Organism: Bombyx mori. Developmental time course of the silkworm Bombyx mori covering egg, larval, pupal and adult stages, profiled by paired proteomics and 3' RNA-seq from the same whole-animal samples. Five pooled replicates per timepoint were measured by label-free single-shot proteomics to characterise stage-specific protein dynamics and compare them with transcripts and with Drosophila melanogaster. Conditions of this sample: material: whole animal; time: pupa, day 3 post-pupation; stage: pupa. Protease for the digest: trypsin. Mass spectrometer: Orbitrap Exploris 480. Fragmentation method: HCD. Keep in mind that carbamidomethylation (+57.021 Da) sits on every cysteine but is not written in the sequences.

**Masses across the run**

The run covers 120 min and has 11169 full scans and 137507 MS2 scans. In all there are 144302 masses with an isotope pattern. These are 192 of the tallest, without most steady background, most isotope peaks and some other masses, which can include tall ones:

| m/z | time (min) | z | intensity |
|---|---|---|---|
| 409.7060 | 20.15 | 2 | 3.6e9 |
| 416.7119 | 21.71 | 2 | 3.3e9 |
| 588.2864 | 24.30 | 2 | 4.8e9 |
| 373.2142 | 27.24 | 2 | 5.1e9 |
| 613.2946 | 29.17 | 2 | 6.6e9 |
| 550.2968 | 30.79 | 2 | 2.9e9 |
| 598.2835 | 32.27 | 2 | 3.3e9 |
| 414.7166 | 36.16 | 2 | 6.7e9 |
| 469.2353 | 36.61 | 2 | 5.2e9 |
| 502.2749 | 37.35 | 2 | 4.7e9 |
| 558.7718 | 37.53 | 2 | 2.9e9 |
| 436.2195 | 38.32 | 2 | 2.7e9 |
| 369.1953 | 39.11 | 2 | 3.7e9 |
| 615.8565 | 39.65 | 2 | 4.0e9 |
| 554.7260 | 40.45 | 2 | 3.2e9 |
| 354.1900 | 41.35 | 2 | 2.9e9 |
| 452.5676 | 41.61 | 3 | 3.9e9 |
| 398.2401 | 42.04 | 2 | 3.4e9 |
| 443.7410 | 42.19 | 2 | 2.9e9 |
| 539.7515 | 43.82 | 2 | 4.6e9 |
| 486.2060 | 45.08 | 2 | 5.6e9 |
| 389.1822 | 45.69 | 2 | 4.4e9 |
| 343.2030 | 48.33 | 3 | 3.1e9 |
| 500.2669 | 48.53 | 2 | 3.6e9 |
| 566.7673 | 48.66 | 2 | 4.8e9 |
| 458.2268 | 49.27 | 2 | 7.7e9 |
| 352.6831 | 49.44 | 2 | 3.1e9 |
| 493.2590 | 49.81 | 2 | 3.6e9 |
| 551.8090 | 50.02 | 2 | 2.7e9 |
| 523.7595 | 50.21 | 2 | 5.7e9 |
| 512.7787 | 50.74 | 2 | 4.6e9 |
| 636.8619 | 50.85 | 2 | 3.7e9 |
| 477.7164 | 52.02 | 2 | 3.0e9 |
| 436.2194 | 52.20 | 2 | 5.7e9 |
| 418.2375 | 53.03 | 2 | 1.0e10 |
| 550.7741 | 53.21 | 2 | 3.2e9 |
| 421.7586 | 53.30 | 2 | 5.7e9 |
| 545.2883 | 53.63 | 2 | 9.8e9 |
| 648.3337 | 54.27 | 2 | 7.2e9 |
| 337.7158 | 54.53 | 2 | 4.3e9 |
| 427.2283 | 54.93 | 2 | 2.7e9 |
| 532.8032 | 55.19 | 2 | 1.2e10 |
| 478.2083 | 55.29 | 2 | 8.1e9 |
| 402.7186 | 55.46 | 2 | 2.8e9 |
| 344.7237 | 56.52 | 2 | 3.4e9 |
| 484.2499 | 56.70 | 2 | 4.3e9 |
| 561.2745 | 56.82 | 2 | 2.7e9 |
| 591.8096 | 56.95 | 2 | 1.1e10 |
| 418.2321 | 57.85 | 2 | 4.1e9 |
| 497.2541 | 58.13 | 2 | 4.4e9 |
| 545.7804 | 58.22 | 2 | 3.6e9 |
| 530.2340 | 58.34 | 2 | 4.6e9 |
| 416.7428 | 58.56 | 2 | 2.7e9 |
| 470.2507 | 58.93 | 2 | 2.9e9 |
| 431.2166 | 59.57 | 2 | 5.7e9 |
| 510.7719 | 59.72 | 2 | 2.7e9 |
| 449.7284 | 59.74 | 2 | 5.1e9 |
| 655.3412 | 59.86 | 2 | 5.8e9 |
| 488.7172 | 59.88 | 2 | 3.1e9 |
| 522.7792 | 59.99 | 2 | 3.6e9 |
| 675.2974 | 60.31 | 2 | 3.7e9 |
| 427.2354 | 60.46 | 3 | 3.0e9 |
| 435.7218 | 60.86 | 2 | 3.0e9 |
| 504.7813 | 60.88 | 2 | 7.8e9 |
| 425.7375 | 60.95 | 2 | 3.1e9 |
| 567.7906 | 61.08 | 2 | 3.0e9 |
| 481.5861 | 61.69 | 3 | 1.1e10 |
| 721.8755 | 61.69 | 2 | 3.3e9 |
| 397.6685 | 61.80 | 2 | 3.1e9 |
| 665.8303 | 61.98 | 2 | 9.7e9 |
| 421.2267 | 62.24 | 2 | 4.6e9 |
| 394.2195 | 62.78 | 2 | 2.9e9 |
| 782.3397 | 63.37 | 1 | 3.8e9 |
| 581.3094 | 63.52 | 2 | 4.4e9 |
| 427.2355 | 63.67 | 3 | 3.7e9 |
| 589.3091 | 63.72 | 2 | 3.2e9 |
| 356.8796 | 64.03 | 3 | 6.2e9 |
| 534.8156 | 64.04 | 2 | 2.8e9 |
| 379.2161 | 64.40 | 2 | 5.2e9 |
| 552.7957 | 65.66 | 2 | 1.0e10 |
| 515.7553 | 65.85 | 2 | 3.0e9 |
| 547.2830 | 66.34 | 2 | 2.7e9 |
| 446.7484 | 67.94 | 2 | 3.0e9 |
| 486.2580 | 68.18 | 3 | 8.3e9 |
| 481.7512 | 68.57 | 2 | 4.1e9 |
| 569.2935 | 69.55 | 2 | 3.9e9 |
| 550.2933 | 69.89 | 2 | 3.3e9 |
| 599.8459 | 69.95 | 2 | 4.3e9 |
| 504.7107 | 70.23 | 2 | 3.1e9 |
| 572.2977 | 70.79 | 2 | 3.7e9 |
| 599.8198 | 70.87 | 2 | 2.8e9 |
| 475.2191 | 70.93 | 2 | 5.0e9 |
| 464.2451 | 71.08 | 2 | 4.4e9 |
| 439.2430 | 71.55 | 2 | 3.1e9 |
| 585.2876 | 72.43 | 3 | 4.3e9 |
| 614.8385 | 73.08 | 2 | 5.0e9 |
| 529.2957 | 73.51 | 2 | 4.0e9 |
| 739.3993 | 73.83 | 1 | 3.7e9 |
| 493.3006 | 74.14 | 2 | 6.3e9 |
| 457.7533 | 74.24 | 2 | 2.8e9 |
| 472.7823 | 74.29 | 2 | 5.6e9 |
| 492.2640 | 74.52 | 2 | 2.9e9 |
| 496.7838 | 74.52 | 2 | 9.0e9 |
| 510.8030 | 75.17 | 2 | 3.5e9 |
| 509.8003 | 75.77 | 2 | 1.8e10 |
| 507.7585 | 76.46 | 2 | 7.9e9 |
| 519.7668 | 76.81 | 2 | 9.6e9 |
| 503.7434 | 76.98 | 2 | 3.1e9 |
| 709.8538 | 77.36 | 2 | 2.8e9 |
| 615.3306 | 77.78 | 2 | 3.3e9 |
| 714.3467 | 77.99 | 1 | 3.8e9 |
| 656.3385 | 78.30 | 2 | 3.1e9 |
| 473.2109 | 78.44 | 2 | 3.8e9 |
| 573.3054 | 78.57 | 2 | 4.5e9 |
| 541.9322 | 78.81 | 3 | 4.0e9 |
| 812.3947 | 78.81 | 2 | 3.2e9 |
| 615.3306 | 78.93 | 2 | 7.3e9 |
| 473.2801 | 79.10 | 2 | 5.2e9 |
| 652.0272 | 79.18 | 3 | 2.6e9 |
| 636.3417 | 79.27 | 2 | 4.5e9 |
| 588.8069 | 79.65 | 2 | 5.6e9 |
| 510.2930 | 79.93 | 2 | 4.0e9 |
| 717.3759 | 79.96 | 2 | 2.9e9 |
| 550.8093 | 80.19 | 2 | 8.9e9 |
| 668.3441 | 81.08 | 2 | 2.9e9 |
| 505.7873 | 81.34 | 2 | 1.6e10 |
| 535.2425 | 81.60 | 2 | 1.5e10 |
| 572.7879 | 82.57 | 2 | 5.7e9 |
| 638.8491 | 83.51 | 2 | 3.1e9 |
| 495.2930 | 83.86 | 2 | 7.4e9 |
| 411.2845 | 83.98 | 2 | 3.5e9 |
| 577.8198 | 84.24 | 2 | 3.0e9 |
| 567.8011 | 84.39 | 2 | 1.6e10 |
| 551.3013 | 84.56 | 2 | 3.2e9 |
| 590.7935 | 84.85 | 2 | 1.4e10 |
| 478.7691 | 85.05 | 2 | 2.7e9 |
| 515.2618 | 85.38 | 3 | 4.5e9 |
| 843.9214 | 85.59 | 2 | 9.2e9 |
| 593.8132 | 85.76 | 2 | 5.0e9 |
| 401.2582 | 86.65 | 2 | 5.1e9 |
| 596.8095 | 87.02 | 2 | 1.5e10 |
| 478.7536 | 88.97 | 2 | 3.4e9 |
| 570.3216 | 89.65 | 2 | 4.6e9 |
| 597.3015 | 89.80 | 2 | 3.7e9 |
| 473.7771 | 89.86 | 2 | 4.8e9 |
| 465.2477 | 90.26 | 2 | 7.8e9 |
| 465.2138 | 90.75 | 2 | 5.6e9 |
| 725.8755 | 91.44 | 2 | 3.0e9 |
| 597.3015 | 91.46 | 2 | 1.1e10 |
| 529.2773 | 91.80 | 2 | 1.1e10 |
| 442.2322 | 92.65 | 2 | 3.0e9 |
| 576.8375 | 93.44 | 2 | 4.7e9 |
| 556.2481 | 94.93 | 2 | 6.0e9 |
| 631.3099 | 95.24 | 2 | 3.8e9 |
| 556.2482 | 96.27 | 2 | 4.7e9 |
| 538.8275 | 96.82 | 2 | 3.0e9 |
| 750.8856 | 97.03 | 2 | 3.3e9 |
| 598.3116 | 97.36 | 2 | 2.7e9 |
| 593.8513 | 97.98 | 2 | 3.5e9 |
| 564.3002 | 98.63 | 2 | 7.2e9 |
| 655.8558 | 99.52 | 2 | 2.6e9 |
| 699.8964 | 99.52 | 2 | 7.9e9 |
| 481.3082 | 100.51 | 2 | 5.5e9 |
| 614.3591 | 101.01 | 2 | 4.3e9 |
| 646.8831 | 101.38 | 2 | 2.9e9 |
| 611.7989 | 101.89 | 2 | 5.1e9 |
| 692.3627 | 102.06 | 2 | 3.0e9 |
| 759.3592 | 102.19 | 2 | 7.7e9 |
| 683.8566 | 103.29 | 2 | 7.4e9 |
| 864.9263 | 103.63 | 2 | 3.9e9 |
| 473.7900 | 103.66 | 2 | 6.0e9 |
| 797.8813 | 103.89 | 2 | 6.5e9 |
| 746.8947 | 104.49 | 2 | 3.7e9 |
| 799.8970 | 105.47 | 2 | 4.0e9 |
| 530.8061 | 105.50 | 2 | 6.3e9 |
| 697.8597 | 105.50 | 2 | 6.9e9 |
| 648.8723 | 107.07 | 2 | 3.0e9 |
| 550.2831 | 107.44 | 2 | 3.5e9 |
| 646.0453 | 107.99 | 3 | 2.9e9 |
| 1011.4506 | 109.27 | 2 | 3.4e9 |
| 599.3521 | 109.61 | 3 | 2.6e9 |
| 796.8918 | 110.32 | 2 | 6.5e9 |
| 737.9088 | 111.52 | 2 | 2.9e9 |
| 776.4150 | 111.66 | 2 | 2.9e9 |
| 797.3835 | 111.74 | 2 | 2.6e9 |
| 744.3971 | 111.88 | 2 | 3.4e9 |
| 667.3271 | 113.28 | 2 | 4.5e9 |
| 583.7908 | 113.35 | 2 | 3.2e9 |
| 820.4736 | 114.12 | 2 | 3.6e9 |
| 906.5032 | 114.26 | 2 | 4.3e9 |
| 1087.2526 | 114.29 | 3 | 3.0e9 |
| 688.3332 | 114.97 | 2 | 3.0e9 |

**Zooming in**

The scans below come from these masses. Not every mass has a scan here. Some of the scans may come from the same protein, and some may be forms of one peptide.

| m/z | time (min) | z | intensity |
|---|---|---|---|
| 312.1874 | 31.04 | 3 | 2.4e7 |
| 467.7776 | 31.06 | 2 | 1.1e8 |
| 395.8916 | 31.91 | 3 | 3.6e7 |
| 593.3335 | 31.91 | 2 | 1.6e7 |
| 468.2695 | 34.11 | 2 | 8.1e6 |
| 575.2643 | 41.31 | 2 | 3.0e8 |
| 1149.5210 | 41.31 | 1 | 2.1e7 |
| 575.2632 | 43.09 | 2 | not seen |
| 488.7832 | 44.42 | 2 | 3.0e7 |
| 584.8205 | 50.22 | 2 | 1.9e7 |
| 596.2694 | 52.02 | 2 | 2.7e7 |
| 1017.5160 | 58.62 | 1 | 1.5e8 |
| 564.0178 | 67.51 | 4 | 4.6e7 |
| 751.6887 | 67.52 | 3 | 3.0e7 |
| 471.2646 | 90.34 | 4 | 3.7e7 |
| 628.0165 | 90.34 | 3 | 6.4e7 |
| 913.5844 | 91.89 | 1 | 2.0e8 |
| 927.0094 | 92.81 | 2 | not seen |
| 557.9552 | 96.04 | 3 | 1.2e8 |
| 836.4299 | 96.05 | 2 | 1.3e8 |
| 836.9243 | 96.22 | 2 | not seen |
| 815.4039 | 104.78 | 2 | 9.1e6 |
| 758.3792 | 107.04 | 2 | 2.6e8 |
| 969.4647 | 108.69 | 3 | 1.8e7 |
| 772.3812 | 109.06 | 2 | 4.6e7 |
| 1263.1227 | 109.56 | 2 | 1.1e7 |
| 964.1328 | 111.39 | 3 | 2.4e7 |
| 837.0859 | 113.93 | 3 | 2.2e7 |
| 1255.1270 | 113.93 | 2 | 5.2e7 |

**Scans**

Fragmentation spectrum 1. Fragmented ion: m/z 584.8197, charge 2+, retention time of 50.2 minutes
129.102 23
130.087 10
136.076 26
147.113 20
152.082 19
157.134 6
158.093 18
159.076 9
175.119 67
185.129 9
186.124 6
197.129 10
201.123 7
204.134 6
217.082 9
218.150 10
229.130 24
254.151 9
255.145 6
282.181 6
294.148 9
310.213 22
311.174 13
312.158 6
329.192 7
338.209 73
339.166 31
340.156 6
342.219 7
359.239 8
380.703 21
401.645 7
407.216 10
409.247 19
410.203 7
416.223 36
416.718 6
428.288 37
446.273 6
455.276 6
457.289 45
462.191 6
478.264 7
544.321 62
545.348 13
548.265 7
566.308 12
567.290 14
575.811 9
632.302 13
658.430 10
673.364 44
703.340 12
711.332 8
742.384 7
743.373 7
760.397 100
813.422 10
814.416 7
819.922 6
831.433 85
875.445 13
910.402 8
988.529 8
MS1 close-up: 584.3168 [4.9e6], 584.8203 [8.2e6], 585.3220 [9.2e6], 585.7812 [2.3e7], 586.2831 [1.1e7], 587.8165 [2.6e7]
First choice: (-17.03)-QLIASESPGRK
Confidence: confident, 99%
Other possibilities: -
Fragment matches:
y7: 760.397
y8: 831.433
b3: 338.209
y5: 544.321
y4: 457.289
y6: 673.364
y8^2+: 416.223
y1-H2O: 129.102
a3: 310.213
y7^2+: 380.703
y1: 147.113
b4: 409.247
y1-NH3: 130.087
y8-H2O: 813.422
y8-H2O^2+: 407.216
a2: 197.129
int(SE): 217.082
int(AS): 159.076
int(IA): 185.129
precursor-H2O^2+: 575.811
y8-NH3: 814.416
y7-NH3: 743.373
y7-H2O: 742.384
b5-H2O: 478.264
int(IA-CO): 157.134

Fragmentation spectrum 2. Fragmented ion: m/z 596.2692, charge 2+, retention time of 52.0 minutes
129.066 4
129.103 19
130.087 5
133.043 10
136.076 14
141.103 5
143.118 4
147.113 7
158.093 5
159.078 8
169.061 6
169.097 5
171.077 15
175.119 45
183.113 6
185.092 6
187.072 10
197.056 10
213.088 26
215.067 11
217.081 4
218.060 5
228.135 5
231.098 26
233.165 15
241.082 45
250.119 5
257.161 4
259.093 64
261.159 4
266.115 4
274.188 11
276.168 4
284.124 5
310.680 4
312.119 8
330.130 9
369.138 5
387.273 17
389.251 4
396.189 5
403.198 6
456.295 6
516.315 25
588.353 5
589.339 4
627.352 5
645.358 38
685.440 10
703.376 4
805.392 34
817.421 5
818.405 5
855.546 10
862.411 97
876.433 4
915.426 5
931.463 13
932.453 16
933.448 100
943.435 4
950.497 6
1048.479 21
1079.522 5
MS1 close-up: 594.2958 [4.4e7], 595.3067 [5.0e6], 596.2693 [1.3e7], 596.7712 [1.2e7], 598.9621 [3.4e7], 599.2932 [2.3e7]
First choice: (+42.01)-TDAGCEELVR
Confidence: fairly confident, 85%
Other possibilities: something else, doubtful, 15%
Fragment matches:
y8: 933.448
y7: 862.411
b2: 259.093
y1: 175.119
b2-H2O: 241.082
y5: 645.358
y6: 805.392
a2: 231.098
y4: 516.315
y9: 1048.479
y3: 387.273
y2: 274.188
immonium C(cam): 133.043
int(DA): 187.072
b3: 330.130
b3-H2O: 312.119
int(DA-CO): 159.078
y6^2+: 403.198
y5-H2O: 627.352
int(GC): 218.060
y1-NH3: 158.093
b4-H2O: 369.138
int(AG): 129.066
y2-NH3: 257.161

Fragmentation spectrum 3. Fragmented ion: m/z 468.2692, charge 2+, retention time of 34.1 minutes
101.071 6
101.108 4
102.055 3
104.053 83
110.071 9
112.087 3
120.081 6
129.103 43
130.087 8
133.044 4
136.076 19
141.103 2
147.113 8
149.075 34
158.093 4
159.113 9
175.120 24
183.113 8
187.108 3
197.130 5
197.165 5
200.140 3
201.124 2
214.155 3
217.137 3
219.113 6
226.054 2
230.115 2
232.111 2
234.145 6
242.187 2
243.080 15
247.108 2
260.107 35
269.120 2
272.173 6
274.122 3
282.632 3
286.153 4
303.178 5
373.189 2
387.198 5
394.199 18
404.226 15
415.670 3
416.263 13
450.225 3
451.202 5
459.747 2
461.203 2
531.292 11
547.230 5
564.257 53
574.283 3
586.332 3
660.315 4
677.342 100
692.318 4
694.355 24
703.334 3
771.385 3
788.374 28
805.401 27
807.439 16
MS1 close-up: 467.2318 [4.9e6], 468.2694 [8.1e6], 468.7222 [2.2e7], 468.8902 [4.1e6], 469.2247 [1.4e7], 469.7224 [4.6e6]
First choice: KLYN(+0.98)QIR
Confidence: leaning, 80%
Other possibilities: KLYN(+0.98)IQR, doubtful, 15%
The peaks leave doubt about the order of one residue pair.
Fragment matches under the best match:
y5: 694.355
y1: 175.120
immonium Y: 136.076
y6: 807.439
y6^2+: 404.226
y3: 416.263
y4: 531.292
immonium Q: 101.071
y1-NH3: 158.093
a1: 101.108
immonium R-NH3: 112.087
b2: 242.187

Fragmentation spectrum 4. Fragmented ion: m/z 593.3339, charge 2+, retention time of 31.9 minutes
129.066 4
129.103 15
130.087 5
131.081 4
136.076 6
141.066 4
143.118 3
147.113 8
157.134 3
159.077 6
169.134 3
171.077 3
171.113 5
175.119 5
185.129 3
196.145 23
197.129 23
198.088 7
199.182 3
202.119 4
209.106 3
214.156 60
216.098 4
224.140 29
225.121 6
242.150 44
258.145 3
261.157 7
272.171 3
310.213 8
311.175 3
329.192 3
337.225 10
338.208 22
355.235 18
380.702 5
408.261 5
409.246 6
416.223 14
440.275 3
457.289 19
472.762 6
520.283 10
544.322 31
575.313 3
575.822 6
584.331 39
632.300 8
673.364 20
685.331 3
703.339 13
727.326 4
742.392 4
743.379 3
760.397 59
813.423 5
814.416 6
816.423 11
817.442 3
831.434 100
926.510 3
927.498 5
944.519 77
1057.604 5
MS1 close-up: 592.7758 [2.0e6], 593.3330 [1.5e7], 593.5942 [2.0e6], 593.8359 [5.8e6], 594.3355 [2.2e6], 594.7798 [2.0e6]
Against scan 1, this peptide measures about 17.03 Da heavier. Shared peaks include that scan's y1, y4, y5, y6, y7, y7^2+, y8 and y8^2+. Shifted by that mass: scan 1's b3 to 355.235.
First choice: QLIASESPGRK
Confidence: confident, 99%
Other possibilities: -
Fragment matches:
y8: 831.434
y9: 944.519
a2: 214.156
y7: 760.397
b2: 242.150
precursor-H2O^2+: 584.331
y5: 544.322
b2-H2O: 224.140
b3-NH3: 338.208
y6: 673.364
y4: 457.289
b3: 355.235
y1-H2O: 129.103
y8^2+: 416.223
b3-H2O: 337.225
b10^2+: 520.283
y1: 147.113
y9^2+: 472.762
b4-NH3: 409.246
b2-NH3: 225.121
int(AS): 159.077
y7^2+: 380.702
y10: 1057.604
b4-H2O: 408.261
y8-H2O: 813.423
y9-NH3: 927.498
y1-NH3: 130.087
int(AS-CO): 131.081
y7-H2O: 742.392
int(AS-H2O): 141.066
int(IA-CO): 157.134
int(IA): 185.129
y9-H2O: 926.510

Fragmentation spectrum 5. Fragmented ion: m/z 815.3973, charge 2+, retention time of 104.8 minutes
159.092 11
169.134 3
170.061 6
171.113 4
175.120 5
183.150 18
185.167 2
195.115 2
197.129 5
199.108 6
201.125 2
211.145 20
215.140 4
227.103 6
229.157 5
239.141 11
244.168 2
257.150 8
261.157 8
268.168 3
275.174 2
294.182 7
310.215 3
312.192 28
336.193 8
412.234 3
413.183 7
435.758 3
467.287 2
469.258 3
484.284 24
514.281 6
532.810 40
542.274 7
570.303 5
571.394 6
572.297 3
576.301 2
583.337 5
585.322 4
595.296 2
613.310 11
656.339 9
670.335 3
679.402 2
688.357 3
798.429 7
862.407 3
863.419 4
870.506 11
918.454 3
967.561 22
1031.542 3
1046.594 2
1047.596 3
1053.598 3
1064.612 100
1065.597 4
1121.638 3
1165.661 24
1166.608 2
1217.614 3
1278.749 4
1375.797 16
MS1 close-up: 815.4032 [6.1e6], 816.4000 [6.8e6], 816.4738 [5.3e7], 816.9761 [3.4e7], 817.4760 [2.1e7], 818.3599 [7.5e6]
First choice: WPEWLENVDSIKN
Confidence: tentative, 55%
Other possibilities: something else, tentative, 45%
Fragment matches:
immonium W: 159.092
y2: 261.157
b3: 413.183
y8: 918.454
y9: 1031.542
y10: 1217.614
y5: 576.301

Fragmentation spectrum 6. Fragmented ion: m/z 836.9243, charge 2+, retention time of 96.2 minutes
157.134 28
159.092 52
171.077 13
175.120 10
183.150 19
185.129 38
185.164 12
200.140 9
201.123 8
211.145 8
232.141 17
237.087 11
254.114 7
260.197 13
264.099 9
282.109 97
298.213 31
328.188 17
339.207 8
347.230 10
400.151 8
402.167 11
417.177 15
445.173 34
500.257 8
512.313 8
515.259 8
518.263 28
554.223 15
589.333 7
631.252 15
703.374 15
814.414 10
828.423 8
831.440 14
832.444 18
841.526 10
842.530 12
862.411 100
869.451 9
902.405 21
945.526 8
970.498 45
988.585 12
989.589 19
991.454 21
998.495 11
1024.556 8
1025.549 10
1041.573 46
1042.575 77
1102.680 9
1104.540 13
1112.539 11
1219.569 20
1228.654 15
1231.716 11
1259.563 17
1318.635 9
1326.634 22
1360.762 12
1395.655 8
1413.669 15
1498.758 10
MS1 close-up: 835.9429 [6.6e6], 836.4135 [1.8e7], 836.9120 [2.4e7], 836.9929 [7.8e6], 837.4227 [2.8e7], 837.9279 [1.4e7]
First choice: no peptide assigned

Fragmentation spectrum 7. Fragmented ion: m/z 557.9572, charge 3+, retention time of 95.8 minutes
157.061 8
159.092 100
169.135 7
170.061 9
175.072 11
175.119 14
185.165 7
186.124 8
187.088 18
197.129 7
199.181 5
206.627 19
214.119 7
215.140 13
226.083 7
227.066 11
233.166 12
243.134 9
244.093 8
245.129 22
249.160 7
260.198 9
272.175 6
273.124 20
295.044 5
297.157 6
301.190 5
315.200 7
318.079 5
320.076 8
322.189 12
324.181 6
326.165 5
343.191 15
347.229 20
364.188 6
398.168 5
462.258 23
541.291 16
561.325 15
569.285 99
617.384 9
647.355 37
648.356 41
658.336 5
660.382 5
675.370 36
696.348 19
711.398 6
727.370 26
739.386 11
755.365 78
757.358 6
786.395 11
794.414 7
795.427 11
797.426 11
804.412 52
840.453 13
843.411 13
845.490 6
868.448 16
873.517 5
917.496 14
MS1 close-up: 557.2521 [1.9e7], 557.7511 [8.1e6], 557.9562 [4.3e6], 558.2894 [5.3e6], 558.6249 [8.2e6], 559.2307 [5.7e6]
First choice: RWPEWLENVDSIK
Confidence: confident, 99%
Other possibilities: -
Fragment matches:
immonium W: 159.092
b4: 569.285
b5: 755.365
y7: 804.412
y6: 675.370
a5: 727.370
y4: 462.258
y3: 347.229
a4: 541.291
b6: 868.448
y5: 561.325
b2: 343.191
y8: 917.496
a6: 840.453
int(LE-CO): 215.140
y7-H2O: 786.395
int(LE): 243.134
y2: 260.198
int(EN): 244.093
int(NV-CO): 186.124
int(NV): 214.119
int(EN-H2O): 226.083
b2-NH3: 326.165

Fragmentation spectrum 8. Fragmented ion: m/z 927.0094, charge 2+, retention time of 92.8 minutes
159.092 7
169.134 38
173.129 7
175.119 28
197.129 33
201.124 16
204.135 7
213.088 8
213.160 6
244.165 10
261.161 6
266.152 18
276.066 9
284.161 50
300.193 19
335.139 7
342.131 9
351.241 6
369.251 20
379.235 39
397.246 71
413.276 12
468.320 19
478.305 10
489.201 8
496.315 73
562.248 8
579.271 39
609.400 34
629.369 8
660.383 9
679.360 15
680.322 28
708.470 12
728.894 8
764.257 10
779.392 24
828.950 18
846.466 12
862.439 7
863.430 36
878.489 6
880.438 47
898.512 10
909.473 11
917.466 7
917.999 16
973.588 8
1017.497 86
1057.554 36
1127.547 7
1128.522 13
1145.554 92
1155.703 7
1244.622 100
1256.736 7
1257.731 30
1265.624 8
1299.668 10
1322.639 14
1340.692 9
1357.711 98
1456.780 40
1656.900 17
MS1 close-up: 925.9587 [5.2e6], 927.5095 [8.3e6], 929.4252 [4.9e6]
First choice: PVSLVIVQHTVTPFCR
Confidence: confident, 99%
Other possibilities: -
Fragment matches:
y10: 1244.622
y11: 1357.711
y9: 1145.554
y8: 1017.497
b5: 496.315
b4: 397.246
b3: 284.161
y7: 880.438
y12: 1456.780
b4-H2O: 379.235
y4: 579.271
a2: 169.134
b6: 609.400
b2: 197.129
b12-NH3: 1257.731
y1: 175.119
y5: 680.322
y6: 779.392
a4: 369.251
int(VSL): 300.193
a5: 468.320
y14^2+: 828.950
b3-H2O: 266.152
y14: 1656.900
precursor-H2O^2+: 917.999
int(SL): 201.124
y11^2+: 679.360
y9-NH3: 1128.522
b7: 708.470
int(SLVI): 413.276
b5-H2O: 478.305
y11-NH3: 1340.692
y4-NH3: 562.248
y12^2+: 728.894
b12-NH3^2+: 629.369
b9: 973.588
b12-H2O: 1256.736
y9-H2O: 1127.547
int(SL-CO): 173.129
b11-H2O: 1155.703
int(LV): 213.160
y15^2+: 878.489

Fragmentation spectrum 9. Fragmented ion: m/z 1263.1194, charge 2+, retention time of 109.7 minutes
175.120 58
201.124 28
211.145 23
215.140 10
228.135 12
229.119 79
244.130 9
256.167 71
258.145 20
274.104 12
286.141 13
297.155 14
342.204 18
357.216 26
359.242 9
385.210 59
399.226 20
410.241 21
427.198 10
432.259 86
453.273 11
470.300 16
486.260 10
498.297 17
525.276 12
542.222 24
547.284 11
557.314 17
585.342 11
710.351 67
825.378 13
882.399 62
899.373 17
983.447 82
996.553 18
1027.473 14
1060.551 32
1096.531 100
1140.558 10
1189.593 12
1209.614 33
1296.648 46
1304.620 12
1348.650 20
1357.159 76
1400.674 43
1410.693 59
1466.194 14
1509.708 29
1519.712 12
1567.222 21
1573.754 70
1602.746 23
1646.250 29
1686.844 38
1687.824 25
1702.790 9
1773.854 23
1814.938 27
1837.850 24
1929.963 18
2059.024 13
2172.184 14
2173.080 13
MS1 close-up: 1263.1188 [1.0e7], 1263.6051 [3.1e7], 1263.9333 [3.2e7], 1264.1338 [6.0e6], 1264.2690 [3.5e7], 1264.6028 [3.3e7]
First choice: SIGVAFIGNFNTDEPSGAM(+15.99)LEALR
Confidence: fairly confident, 90%
Other possibilities: -
Fragment matches:
y16-NH3^2+: 882.399
y1: 175.120
y10: 1060.551
b2: 201.124
b4: 357.216
y17: 1837.850
y17-CH4SO: 1773.854
b5-H2O: 410.241
b3: 258.145
y10-CH4SO: 996.553
b6-H2O: 557.314
y15-NH3^2+: 825.378
y11: 1189.593
y14: 1519.712
y12: 1304.620
y3: 359.242

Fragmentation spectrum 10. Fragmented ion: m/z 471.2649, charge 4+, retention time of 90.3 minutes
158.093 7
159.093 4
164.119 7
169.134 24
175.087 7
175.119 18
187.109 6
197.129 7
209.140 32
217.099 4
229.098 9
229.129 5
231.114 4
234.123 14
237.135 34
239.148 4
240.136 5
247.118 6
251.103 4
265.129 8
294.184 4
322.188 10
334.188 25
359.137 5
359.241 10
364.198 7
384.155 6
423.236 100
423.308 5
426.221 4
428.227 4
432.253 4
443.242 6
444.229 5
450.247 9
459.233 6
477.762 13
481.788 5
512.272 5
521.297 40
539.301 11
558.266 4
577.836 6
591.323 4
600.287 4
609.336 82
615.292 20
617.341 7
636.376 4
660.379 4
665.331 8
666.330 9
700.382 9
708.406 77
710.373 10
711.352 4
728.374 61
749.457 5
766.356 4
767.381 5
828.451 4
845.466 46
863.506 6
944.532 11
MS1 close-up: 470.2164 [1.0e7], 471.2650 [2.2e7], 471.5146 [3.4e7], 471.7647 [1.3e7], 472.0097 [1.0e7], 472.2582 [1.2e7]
First choice: KQWDGLIPVHVSYLAR
Confidence: confident, 99%
Other possibilities: -
Fragment matches:
y7^2+: 423.236
y5: 609.336
y6: 708.406
b6: 728.374
y7: 845.466
y9^2+: 521.297
int(VH): 237.135
int(VH-CO): 209.140
int(PVH): 334.188
int(PV-CO): 169.134
b5: 615.292
y1: 175.119
y8: 944.532
y3: 359.241
a6: 700.382
y1-NH3: 158.093
int(PV): 197.129
b3: 443.242
y10^2+: 577.836
int(VS): 187.109
int(WDG): 359.137
y2-NH3: 229.129
b2-NH3: 240.136
b2-H2O: 239.148
b6-NH3: 711.352
int(SY): 251.103
y5-H2O: 591.323
immonium W: 159.093
b4: 558.266

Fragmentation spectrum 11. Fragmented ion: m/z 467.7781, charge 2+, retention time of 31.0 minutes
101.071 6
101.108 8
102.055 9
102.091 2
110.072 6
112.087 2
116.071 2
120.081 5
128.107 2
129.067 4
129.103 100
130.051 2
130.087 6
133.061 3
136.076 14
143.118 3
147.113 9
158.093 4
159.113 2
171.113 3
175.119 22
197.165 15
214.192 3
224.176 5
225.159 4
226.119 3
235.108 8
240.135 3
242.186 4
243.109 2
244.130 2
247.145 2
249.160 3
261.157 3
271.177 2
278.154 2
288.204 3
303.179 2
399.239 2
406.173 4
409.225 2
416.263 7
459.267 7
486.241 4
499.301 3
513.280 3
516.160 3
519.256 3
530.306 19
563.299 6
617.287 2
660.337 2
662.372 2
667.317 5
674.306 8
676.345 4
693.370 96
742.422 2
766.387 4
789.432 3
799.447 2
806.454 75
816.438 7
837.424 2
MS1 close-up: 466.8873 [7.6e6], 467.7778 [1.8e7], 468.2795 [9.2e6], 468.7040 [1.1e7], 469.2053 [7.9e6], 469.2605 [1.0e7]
First choice: KLYNQIR
Confidence: confident, 99%
Other possibilities: -
Fragment matches:
y5: 693.370
y6: 806.454
y1: 175.119
y4: 530.306
immonium Y: 136.076
a1: 101.108
precursor-NH3^2+: 459.267
y3: 416.263
immonium Q: 101.071
b2-H2O: 224.176
b2-NH3: 225.159
y5-NH3: 676.345
b2: 242.186
int(YNQ): 406.173
y1-NH3: 158.093
y4-NH3: 513.280
y2: 288.204
a2: 214.192
y6-NH3: 789.432
int(LYNQ): 519.256
b6-H2O: 742.422
int(NQ): 243.109
y3-NH3: 399.239
y2-NH3: 271.177
immonium R-NH3: 112.087

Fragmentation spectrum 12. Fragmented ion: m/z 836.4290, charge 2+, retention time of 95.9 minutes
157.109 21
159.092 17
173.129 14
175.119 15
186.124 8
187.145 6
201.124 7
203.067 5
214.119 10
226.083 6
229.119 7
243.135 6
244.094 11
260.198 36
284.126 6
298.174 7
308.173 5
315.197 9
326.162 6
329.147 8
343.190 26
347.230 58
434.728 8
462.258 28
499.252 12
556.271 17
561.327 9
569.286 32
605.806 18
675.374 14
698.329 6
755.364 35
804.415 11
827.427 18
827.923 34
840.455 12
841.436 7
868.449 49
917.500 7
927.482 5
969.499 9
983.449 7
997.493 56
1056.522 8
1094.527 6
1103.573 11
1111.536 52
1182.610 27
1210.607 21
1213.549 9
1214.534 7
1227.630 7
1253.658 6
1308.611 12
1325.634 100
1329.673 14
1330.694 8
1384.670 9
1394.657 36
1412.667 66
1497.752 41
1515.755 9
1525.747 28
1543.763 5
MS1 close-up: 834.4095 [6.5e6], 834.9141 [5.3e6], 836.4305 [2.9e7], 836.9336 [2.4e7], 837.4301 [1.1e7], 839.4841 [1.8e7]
The same neutral mass as scan 7, at another charge and at about the same time. The peaks in common include that scan's b6, y2, y3, y4, y5, y6, y7 and y8.
First choice: RWPEWLENVDSIK
Confidence: confident, 99%
Other possibilities: -
Fragment matches:
b10: 1325.634
b11: 1412.667
y3: 347.230
b7: 997.493
b8: 1111.536
b6: 868.449
y12-H2O: 1497.752
b11-H2O: 1394.657
y2: 260.198
b5: 755.364
precursor-NH3^2+: 827.923
b4: 569.286
b12: 1525.747
y4: 462.258
a9: 1182.610
b2: 343.190
b9: 1210.607
b9^2+: 605.806
precursor-H2O^2+: 827.427
b8^2+: 556.271
immonium W: 159.092
y11: 1329.673
int(SI-CO): 173.129
y6: 675.374
a6: 840.455
b7^2+: 499.252
b10-NH3: 1308.611
y9: 1103.573
y7: 804.415
int(EN): 244.094
int(NV): 214.119
a7: 969.499
a11: 1384.670
y5: 561.327
a2: 315.197
y12: 1515.755
int(NV-CO): 186.124
b6^2+: 434.728
int(NVD): 329.147
int(SI): 201.124
y8: 917.500
b11-NH3^2+: 698.329
int(LE): 243.135
int(EN-H2O): 226.083
b2-NH3: 326.162
int(DS): 203.067

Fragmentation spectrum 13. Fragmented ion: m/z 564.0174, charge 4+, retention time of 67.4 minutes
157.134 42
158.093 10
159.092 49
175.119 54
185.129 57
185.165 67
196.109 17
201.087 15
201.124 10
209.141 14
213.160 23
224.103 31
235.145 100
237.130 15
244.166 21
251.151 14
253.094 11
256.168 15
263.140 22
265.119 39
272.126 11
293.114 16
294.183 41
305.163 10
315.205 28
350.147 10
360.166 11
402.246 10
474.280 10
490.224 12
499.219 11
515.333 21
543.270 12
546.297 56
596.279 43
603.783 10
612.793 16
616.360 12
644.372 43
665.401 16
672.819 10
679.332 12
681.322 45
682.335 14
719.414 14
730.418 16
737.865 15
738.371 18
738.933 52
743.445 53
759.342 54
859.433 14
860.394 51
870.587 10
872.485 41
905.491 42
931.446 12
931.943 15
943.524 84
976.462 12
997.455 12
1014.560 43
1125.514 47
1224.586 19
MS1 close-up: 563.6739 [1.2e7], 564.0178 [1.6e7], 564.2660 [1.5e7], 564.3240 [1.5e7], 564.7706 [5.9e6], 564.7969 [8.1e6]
First choice: VYEGSGWLHVGAHTYGYNSR
Confidence: confident, 99%
Other possibilities: -
Fragment matches:
a2: 235.145
y1: 175.119
y6: 759.342
y7: 860.394
immonium W: 159.092
y10: 1125.514
y12^2+: 681.322
y5: 596.279
b2: 263.140
y11: 1224.586
y13^2+ 13C: 738.371
y11^2+: 612.793
y13^2+: 737.865
y17^2+ 13C: 931.943
y8: 997.455
y17^2+: 931.446
y8-H2O^2+: 490.224
y12-NH3^2+: 672.819
y11-H2O^2+: 603.783
y1-NH3: 158.093

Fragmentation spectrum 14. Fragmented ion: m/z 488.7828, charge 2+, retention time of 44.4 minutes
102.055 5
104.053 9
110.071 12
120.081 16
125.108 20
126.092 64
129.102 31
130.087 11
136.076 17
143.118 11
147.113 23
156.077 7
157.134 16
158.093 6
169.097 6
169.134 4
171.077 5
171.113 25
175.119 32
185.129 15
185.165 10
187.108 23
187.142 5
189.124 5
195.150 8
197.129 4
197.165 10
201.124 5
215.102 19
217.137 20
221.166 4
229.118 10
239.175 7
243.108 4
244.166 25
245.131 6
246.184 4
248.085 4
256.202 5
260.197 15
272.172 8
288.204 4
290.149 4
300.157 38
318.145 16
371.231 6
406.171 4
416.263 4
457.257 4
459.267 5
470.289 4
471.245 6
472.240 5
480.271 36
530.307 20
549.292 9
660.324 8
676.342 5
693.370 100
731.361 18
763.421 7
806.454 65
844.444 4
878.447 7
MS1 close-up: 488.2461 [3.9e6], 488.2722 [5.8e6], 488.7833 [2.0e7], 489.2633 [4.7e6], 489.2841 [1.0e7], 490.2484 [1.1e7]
Compared with scan 11, the neutral mass is about 42.01 Da heavier. Shared peaks include that scan's y1, y2, y3, y4, y5 and y6.
First choice: (+42.01)-KLYNQIR
Confidence: fairly confident, 85%
Other possibilities: something else, doubtful, 15%
Fragment matches:
y5: 693.370
y6: 806.454
precursor-NH3^2+: 480.271
y1: 175.119
b1: 171.113
y4: 530.307
immonium Y: 136.076
a1: 143.118
y1-NH3: 158.093
y5-NH3: 676.342
a2: 256.202
y2: 288.204
y3: 416.263
int(YNQ): 406.171

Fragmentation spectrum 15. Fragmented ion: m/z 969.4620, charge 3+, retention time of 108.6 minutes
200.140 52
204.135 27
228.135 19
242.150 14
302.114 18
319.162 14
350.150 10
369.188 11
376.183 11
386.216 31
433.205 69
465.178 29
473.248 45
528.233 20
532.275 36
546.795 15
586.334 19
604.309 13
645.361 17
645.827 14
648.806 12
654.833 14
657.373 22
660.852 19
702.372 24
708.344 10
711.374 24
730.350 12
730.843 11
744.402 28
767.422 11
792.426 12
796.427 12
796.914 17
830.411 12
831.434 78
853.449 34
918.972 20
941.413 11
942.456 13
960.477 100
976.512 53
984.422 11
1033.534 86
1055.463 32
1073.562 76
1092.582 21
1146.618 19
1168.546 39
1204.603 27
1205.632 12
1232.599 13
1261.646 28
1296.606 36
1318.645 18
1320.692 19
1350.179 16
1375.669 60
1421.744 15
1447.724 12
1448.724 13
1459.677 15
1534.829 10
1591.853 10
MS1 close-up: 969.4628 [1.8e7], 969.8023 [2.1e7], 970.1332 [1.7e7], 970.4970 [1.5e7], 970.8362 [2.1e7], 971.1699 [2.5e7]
First choice: NIQTNHM(+15.99)EALQYWDIGPSFLVGGN(+0.98)GK
Confidence: confident, 98%
Other possibilities: -
Fragment matches:
y11: 1033.534
y5: 433.205
y10: 976.512
a2: 200.140
b10: 1168.546
b11: 1296.606
y6: 532.275
b9: 1055.463
int(YWD): 465.178
y13: 1261.646
y2: 204.135
b9^2+: 528.233
y12: 1146.618
b2: 228.135
y7: 645.361
b12: 1459.677
y3: 319.162
y14 13C: 1448.724
b11-CH4SO: 1232.599
y14: 1447.724
b11^2+: 648.806
y8: 792.426
y4: 376.183
b8: 984.422
b6: 708.344

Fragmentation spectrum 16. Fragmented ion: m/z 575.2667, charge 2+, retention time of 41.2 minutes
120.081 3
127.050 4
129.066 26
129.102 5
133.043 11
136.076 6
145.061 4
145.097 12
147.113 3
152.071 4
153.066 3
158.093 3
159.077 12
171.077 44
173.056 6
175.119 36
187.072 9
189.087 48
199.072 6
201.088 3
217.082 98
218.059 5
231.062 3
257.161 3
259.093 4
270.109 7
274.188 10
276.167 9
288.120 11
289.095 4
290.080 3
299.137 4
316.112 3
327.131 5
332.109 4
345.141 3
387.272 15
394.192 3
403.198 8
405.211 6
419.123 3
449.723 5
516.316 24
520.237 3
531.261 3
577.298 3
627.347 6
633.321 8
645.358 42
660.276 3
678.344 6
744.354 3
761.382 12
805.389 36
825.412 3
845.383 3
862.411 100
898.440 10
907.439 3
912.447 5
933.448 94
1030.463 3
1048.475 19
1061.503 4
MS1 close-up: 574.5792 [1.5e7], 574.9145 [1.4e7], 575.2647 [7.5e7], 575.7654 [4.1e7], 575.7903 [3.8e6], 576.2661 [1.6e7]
Relative to scan 2, the neutral mass is about 42.00 Da lighter. The peaks in common include that scan's y3, y4, y5, y6, y6^2+, y7, y8 and y9. Moved by the same mass: that scan's b2 to 217.082, b3 to 288.120.
First choice: TDAGCEELVR
Confidence: confident, 99%
Other possibilities: -
Fragment matches:
y7: 862.411
b2: 217.082
y8: 933.448
a2: 189.087
y5: 645.358
y6: 805.389
y1: 175.119
int(AG): 129.066
y4: 516.316
y9: 1048.475
y3: 387.272
int(DA-CO): 159.077
b3: 288.120
immonium C(cam): 133.043
y2: 274.188
int(DA): 187.072
y6^2+: 403.198
b3-H2O: 270.109
b2-H2O: 199.072
y5-H2O: 627.347
b4-H2O: 327.131
int(GC): 218.059
int(AGC): 289.095
int(EE): 259.093
y1-NH3: 158.093
y6-H2O^2+: 394.192
b4: 345.141
y9-H2O: 1030.463
int(CEE): 419.123
y2-NH3: 257.161
int(CE): 290.080
y7-NH3: 845.383
Probably co-isolated: TDDAEEYHQLDETR (3+, m/z 574.58): y2 276.167, b3 332.109, y3 405.211, y4 520.237, y5 633.321, y6 761.382, y7 898.440, y8 1061.503

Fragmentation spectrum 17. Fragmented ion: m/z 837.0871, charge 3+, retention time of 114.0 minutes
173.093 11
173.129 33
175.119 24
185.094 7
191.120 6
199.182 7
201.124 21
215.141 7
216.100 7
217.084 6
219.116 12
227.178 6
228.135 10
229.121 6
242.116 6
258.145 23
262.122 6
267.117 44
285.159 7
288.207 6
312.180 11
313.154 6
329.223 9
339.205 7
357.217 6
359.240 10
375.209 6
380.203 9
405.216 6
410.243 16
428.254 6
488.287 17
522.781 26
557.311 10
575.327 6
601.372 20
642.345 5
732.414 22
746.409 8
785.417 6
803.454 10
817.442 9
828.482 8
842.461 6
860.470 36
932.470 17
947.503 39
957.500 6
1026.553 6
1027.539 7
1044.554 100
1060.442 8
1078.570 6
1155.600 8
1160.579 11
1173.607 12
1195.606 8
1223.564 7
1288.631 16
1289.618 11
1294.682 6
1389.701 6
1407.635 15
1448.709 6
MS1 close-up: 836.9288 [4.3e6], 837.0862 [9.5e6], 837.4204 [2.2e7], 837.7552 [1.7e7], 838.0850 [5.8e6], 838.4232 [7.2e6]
Compared with scan 9, this peptide measures about 15.98 Da lighter. The peaks in common include that scan's b2, b3, b4, y1 and y3. Shifted by that mass: scan 9's y10 to 1044.554, y11 to 1173.607, y12 to 1288.631.
First choice: SIGVAFIGNFNTDEPSGAMLEALR
Confidence: confident, 99%
Other possibilities: -
Fragment matches:
y10: 1044.554
y9: 947.503
y8: 860.470
a2: 173.129
y10^2+: 522.781
y1: 175.119
b3: 258.145
y6: 732.414
b2: 201.124
y5: 601.372
y4: 488.287
b5-H2O: 410.243
y12: 1288.631
int(AF): 219.116
y11: 1173.607
y3: 359.240
b6-H2O: 557.311
y7: 803.454
int(GVA): 228.135
a4: 329.223
y11-H2O: 1155.600
b4-H2O: 339.205
int(PS): 185.094
int(IGN): 285.159
y10-NH3: 1027.539
int(NT): 216.100
int(PSGA): 313.154
int(TD): 217.084
int(PSG): 242.116
b14-NH3: 1448.709
y8-H2O: 842.461
y10-H2O: 1026.553
b4: 357.217
y13: 1389.701
int(NF): 262.122
b6: 575.327
y2: 288.207
int(AF-CO): 191.120
b5: 428.254

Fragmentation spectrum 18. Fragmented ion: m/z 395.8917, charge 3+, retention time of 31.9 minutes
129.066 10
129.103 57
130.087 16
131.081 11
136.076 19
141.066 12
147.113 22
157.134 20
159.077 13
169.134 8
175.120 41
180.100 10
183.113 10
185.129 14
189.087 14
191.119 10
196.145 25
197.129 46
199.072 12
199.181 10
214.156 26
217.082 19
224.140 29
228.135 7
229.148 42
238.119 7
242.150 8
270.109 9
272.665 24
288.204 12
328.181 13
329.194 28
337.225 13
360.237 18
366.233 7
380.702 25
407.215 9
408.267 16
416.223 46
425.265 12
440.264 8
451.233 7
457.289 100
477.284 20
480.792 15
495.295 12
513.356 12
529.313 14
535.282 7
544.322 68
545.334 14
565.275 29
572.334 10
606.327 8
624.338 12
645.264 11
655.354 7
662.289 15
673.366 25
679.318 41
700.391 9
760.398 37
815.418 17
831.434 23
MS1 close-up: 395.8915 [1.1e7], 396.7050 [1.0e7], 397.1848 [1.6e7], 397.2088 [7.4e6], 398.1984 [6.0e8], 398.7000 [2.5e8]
Same neutral mass as scan 4, in a different charge state and at about the same time. Shared peaks include scan 4's y1, y4, y5, y6, y7, y7^2+, y8 and y8^2+.
First choice: QLIASESPGRK
Confidence: confident, 99%
Other possibilities: -
Fragment matches:
y4: 457.289
y5: 544.322
y1-H2O: 129.103
y8^2+: 416.223
y4^2+: 229.148
y7: 760.398
b2-H2O: 224.140
a2: 214.156
y7^2+: 380.702
y6: 673.366
y5^2+: 272.665
y8: 831.434
y1: 147.113
int(IA-CO): 157.134
int(SE): 217.082
y3: 360.237
y1-NH3: 130.087
int(SE-CO): 189.087
int(IA): 185.129
int(AS): 159.077
b3-H2O: 337.225
y6-H2O^2+: 328.181
b6-H2O: 624.338
int(SE-H2O): 199.072
int(AS-H2O): 141.066
b5-H2O: 495.295
int(AS-CO): 131.081
y8-H2O^2+: 407.215
b2: 242.150
y4-NH3: 440.264
y6-H2O: 655.354

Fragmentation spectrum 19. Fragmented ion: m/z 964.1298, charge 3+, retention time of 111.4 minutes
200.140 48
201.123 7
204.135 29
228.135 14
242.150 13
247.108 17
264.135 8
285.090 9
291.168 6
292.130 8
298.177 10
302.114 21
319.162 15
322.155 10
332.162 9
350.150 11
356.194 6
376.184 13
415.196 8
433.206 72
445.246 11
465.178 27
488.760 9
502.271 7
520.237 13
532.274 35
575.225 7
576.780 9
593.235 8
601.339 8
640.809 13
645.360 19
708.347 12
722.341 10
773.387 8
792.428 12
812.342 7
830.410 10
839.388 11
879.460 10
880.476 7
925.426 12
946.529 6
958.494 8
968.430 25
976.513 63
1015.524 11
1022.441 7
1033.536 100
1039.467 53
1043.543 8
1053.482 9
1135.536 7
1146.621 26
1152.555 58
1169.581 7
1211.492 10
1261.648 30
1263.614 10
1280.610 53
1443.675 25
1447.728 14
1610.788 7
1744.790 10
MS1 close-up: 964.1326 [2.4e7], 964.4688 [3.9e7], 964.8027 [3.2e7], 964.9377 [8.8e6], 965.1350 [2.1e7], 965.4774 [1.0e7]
Against scan 15, this peptide measures about 16.00 Da lighter. Recurring here: scan 15's y6, y7, y8, y10, y11, y12, y13 and y14. Moved by the same mass, divided by the ion's charge: scan 15's b8 to 968.430, b9 to 1039.467, b9^2+ to 520.237, b10 to 1152.555, b11 to 1280.610.
First choice: NIQTNHMEALQYWDIGPSFLVGGN(+0.98)GK
Confidence: confident, 99%
Other possibilities: -
Fragment matches:
y11: 1033.536
y5: 433.206
y10: 976.513
b10: 1152.555
b9: 1039.467
b11: 1280.610
a2: 200.140
y6: 532.274
y13: 1261.648
y2: 204.135
int(YWD): 465.178
y12: 1146.621
b8: 968.430
b12: 1443.675
int(WD): 302.114
y7: 645.360
y3: 319.162
b2: 228.135
y14: 1447.728
int(IQ): 242.150
b9^2+: 520.237
b11^2+: 640.809
y4: 376.184
y8: 792.428
b6: 708.347
b7: 839.388
int(YW): 350.150
int(PSFL): 445.246
y11-H2O: 1015.524
b14: 1744.790
y9: 879.460
b12^2+: 722.341
int(YW-CO): 322.155
b10^2+: 576.780
y10^2+: 488.760
int(PSF): 332.162
int(QY): 292.130
int(WDI): 415.196
int(QY-CO): 264.135
int(QYWD): 593.235
int(PSFLVG): 601.339
y15: 1610.788
b9-NH3: 1022.441
b3: 356.194

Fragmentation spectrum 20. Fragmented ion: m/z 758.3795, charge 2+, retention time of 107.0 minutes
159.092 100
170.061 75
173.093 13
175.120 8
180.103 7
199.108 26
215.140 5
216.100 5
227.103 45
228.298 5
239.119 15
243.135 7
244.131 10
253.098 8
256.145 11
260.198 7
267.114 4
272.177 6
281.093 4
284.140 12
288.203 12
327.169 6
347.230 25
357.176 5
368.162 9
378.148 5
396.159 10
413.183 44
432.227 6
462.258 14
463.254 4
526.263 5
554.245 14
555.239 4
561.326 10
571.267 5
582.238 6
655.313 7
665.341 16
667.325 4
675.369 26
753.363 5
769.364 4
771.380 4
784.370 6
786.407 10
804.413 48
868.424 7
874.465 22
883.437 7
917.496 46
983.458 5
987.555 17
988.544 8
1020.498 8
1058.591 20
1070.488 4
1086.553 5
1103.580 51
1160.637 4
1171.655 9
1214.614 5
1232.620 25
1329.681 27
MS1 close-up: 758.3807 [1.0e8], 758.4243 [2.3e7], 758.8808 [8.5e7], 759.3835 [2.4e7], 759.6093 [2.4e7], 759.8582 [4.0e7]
Relative to scan 12, this peptide measures about 156.10 Da lighter. Recurring here: scan 12's y3, y4, y5, y6, y7, y8, y9 and y11. Moved by the same mass: that scan's b4 to 413.183 (b3 here).
First choice: WPEWLENVDSIK
Confidence: confident, 99%
Other possibilities: -
Fragment matches:
immonium W: 159.092
y9: 1103.580
y7: 804.413
y8: 917.496
int(PE): 227.103
b3: 413.183
y11: 1329.681
int(PE-CO): 199.108
y6: 675.369
y10: 1232.620
y3: 347.230
y11^2+: 665.341
y4: 462.258
b2: 284.140
a2: 256.145
y7-H2O: 786.407
y5: 561.326
int(PEWLE): 655.313
y2: 260.198
int(LE): 243.135
int(LE-CO): 215.140
int(LEN): 357.176
y9-NH3: 1086.553
y10-H2O: 1214.614
Probably co-isolated: TAATLALSELIAEGR (2+, m/z 758.43): b2 173.093, y1 175.120, b3 244.131, y8 874.465, y9 987.555, y10 1058.591

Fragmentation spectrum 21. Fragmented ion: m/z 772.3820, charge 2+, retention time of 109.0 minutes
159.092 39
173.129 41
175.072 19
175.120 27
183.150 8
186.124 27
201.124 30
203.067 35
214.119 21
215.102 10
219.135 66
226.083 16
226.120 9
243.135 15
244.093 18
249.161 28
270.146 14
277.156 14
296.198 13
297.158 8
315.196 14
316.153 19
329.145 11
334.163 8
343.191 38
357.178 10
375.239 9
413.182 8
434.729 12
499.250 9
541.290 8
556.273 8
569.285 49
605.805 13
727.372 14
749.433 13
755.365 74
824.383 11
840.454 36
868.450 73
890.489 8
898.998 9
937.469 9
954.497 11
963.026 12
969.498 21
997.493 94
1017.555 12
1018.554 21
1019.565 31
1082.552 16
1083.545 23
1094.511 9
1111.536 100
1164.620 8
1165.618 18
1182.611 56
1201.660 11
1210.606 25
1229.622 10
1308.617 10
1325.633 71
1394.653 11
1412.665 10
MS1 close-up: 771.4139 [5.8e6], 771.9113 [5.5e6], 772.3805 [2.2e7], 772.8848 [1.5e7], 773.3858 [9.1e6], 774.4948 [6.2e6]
Compared with scan 12, this peptide measures about 128.09 Da lighter. The peaks in common include that scan's b7, b7^2+, b8, b8^2+, b9, b9^2+, b10 and b11. Shifted by that mass: scan 12's y3 to 219.135 (y2 here), y4 to 334.163 (y3 here).
First choice: RWPEWLENVDSI
Confidence: confident, 99%
Other possibilities: -
Fragment matches:
b8: 1111.536
b7: 997.493
b5: 755.365
b6: 868.450
b10: 1325.633
y2: 219.135
a9: 1182.611
b4: 569.285
immonium W: 159.092
b2: 343.191
a6: 840.454
int(DS): 203.067
y2-H2O: 201.124
int(NV-CO): 186.124
b9: 1210.606
a8: 1083.545
int(NV): 214.119
a7: 969.498
int(DS-CO): 175.072
y3-H2O: 316.153
int(EN): 244.093
int(EN-H2O): 226.083
int(LE): 243.135
a5: 727.372
a2: 315.196
b9^2+: 605.805
b6^2+: 434.729
b11-H2O: 1394.653
int(NVD): 329.145
int(LEN): 357.178
int(VD): 215.102
b10-NH3: 1308.617
b11: 1412.665
b7^2+: 499.250
b8-NH3: 1094.511
a4: 541.290
b8^2+: 556.273
y3: 334.163
int(WPE): 413.182

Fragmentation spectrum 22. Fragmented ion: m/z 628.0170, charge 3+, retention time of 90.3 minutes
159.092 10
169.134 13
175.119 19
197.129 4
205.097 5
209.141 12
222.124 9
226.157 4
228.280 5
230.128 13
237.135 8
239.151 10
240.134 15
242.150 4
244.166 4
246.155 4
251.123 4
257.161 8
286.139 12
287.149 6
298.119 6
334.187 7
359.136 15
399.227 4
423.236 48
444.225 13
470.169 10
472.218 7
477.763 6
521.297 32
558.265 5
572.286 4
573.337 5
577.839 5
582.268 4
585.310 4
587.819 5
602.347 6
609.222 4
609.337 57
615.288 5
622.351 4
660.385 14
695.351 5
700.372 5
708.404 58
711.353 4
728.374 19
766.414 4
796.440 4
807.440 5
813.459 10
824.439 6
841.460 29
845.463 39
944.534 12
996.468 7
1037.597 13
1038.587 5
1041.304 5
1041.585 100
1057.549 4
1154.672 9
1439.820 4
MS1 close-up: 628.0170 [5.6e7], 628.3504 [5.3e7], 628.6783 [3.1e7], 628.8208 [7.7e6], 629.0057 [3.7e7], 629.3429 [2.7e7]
The same neutral mass as scan 10, in a different charge state and at about the same time. Shared peaks include that scan's y1, y5, y6, y7, y7^2+, y8, y9^2+ and y10^2+.
First choice: KQWDGLIPVHVSYLAR
Confidence: confident, 99%
Other possibilities: -
Fragment matches:
y9: 1041.585
y6: 708.404
y5: 609.337
y7^2+: 423.236
y7: 845.463
y9^2+: 521.297
b7: 841.460
y1: 175.119
b6: 728.374
b2-NH3: 240.134
int(WDG): 359.136
int(PV-CO): 169.134
int(DGL): 286.139
int(VH-CO): 209.141
y8: 944.534
immonium W: 159.092
a7: 813.459
b2-H2O: 239.151
b3^2+: 222.124
y10: 1154.672
b2: 257.161
int(VH): 237.135
int(WDGL): 472.218
int(PVH): 334.187
b7-NH3: 824.439
b10^2+: 587.819
y10^2+: 577.839
b4: 558.265
b5: 615.288
y2: 246.155
b6-NH3: 711.353
int(PV): 197.129
int(DGLI): 399.227

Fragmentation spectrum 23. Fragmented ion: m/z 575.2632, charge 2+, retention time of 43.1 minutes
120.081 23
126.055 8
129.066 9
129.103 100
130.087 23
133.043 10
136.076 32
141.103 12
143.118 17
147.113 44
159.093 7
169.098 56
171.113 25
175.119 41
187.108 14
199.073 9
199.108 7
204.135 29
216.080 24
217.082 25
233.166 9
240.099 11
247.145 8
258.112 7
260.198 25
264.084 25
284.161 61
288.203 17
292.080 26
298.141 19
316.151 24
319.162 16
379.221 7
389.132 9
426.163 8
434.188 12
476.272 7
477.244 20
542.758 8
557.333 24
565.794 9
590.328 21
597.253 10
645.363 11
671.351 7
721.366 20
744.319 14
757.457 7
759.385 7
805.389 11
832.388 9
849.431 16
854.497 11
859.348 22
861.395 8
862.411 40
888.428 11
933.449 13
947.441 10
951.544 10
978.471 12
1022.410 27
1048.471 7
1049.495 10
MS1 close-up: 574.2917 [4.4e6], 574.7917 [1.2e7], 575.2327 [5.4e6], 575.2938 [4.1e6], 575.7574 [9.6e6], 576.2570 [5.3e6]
Same precursor as scan 16, but 2 min later. Recurring here: that scan's b2, y1, y5, y6, y7, y8 and y9.
First choice: TDAGCEELVR
Confidence: fairly confident, 90%
Other possibilities: -
Fragment matches:
y1: 175.119
y7: 862.411
b2: 217.082
y8: 933.449
y6: 805.389
y5: 645.363
immonium C(cam): 133.043
b2-H2O: 199.073
y9: 1048.471

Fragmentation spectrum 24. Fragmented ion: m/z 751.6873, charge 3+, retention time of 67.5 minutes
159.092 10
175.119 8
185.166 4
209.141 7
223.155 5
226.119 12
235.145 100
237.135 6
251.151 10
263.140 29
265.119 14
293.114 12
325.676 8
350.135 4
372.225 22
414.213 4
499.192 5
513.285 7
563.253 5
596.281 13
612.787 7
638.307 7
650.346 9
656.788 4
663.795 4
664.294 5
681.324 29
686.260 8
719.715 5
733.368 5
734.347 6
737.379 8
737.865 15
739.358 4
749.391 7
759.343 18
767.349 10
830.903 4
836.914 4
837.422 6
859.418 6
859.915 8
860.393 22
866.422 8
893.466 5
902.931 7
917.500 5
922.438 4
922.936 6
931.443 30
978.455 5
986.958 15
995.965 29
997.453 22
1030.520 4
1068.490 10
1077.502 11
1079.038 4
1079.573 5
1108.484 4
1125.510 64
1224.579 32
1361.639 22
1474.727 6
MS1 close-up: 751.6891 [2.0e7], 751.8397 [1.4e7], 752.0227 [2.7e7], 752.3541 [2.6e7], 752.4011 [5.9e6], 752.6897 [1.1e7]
Same neutral mass as scan 13, in a different charge state and at about the same time. The peaks in common include scan 13's y6, y7, y8, y10, y11, y12^2+, y13^2+ and y17^2+.
First choice: VYEGSGWLHVGAHTYGYNSR
Confidence: confident, 99%
Other possibilities: -
Fragment matches:
a2: 235.145
y10: 1125.510
y11: 1224.579
y17^2+: 931.443
b2: 263.140
y18^2+: 995.965
y12^2+: 681.324
y8: 997.453
y12: 1361.639
y7: 860.393
y6: 759.343
y13^2+: 737.865
y18-H2O^2+: 986.958
int(TY): 265.119
y5: 596.281
int(YE): 293.114
y19^2+: 1077.502
y9: 1068.490
immonium W: 159.092
int(LH): 251.151
y15^2+ 13C: 859.915
y1: 175.119
int(HV-CO): 209.141
y16^2+: 902.931
int(HV): 237.135
y15^2+: 859.418
y17-NH3^2+: 922.936
y13: 1474.727
int(LH-CO): 223.155
int(YEG): 350.135
y14^2+: 830.903
y10-NH3: 1108.484
y17-H2O^2+: 922.438

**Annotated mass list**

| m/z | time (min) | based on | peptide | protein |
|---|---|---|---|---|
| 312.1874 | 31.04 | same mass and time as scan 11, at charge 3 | KLYNQIR | Peptidoglycan recognition protein (Q9XTN0) |
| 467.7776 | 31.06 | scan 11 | KLYNQIR | Peptidoglycan recognition protein (Q9XTN0) |
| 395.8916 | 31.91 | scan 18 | QLIASESPGRK | Peptidoglycan recognition protein (Q9XTN0) |
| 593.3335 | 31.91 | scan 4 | QLIASESPGRK | Peptidoglycan recognition protein (Q9XTN0) |
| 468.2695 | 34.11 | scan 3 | KLYN(+0.98)QIR (uncertain) | Peptidoglycan recognition protein (Q9XTN0), if the peptide is right |
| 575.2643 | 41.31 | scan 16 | TDAGCEELVR | Peptidoglycan recognition protein (Q9XTN0) |
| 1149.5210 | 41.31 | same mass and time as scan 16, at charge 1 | TDAGCEELVR | Peptidoglycan recognition protein (Q9XTN0) |
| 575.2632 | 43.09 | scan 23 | TDAGCEELVR | Peptidoglycan recognition protein (Q9XTN0) |
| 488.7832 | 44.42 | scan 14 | (+42.01)-KLYNQIR | Peptidoglycan recognition protein (Q9XTN0) |
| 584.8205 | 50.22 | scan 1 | (-17.03)-QLIASESPGRK | Peptidoglycan recognition protein (Q9XTN0) |
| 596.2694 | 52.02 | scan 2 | (+42.01)-TDAGCEELVR | Peptidoglycan recognition protein (Q9XTN0) |
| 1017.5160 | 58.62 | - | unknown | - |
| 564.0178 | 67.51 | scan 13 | VYEGSGWLHVGAHTYGYNSR | Peptidoglycan recognition protein (Q9XTN0) |
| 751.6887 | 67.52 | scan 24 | VYEGSGWLHVGAHTYGYNSR | Peptidoglycan recognition protein (Q9XTN0) |
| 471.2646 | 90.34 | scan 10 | KQWDGLIPVHVSYLAR | Peptidoglycan recognition protein (Q9XTN0) |
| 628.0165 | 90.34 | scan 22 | KQWDGLIPVHVSYLAR | Peptidoglycan recognition protein (Q9XTN0) |
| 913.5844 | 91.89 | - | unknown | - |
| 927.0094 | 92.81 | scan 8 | PVSLVIVQHTVTPFCR | Peptidoglycan recognition protein (Q9XTN0) |
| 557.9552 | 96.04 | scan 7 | RWPEWLENVDSIK | Peptidoglycan recognition protein (Q9XTN0) |
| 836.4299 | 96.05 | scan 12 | RWPEWLENVDSIK | Peptidoglycan recognition protein (Q9XTN0) |
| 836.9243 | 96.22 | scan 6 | unknown | - |
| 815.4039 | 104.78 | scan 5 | WPEWLENVDSIKN (uncertain) | Peptidoglycan recognition protein (Q9XTN0), if the peptide is right |
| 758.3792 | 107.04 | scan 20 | WPEWLENVDSIK | Peptidoglycan recognition protein (Q9XTN0) |
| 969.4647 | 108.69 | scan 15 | NIQTNHM(+15.99)EALQYWDIGPSFLVGGN(+0.98)GK | Peptidoglycan recognition protein (Q9XTN0) |
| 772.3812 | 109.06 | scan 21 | RWPEWLENVDSI | Peptidoglycan recognition protein (Q9XTN0) |
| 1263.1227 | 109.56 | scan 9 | SIGVAFIGNFNTDEPSGAM(+15.99)LEALR | Peptidoglycan recognition protein (Q9XTN0) |
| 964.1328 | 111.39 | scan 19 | NIQTNHMEALQYWDIGPSFLVGGN(+0.98)GK | Peptidoglycan recognition protein (Q9XTN0) |
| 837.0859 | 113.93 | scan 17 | SIGVAFIGNFNTDEPSGAMLEALR | Peptidoglycan recognition protein (Q9XTN0) |
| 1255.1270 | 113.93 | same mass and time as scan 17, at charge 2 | SIGVAFIGNFNTDEPSGAMLEALR | Peptidoglycan recognition protein (Q9XTN0) |

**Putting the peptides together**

- Scans 1, 2, 4, 7, 8, 9, 10, 11, 12, 13, 14, 15, 16, 17, 18, 19, 20, 21, 22, 23 and 24: 11 peptides of Peptidoglycan recognition protein (Q9XTN0). These scans cover residues 31-142 and 165-194 of its 196 residues. Scans 3 and 5 may belong here too.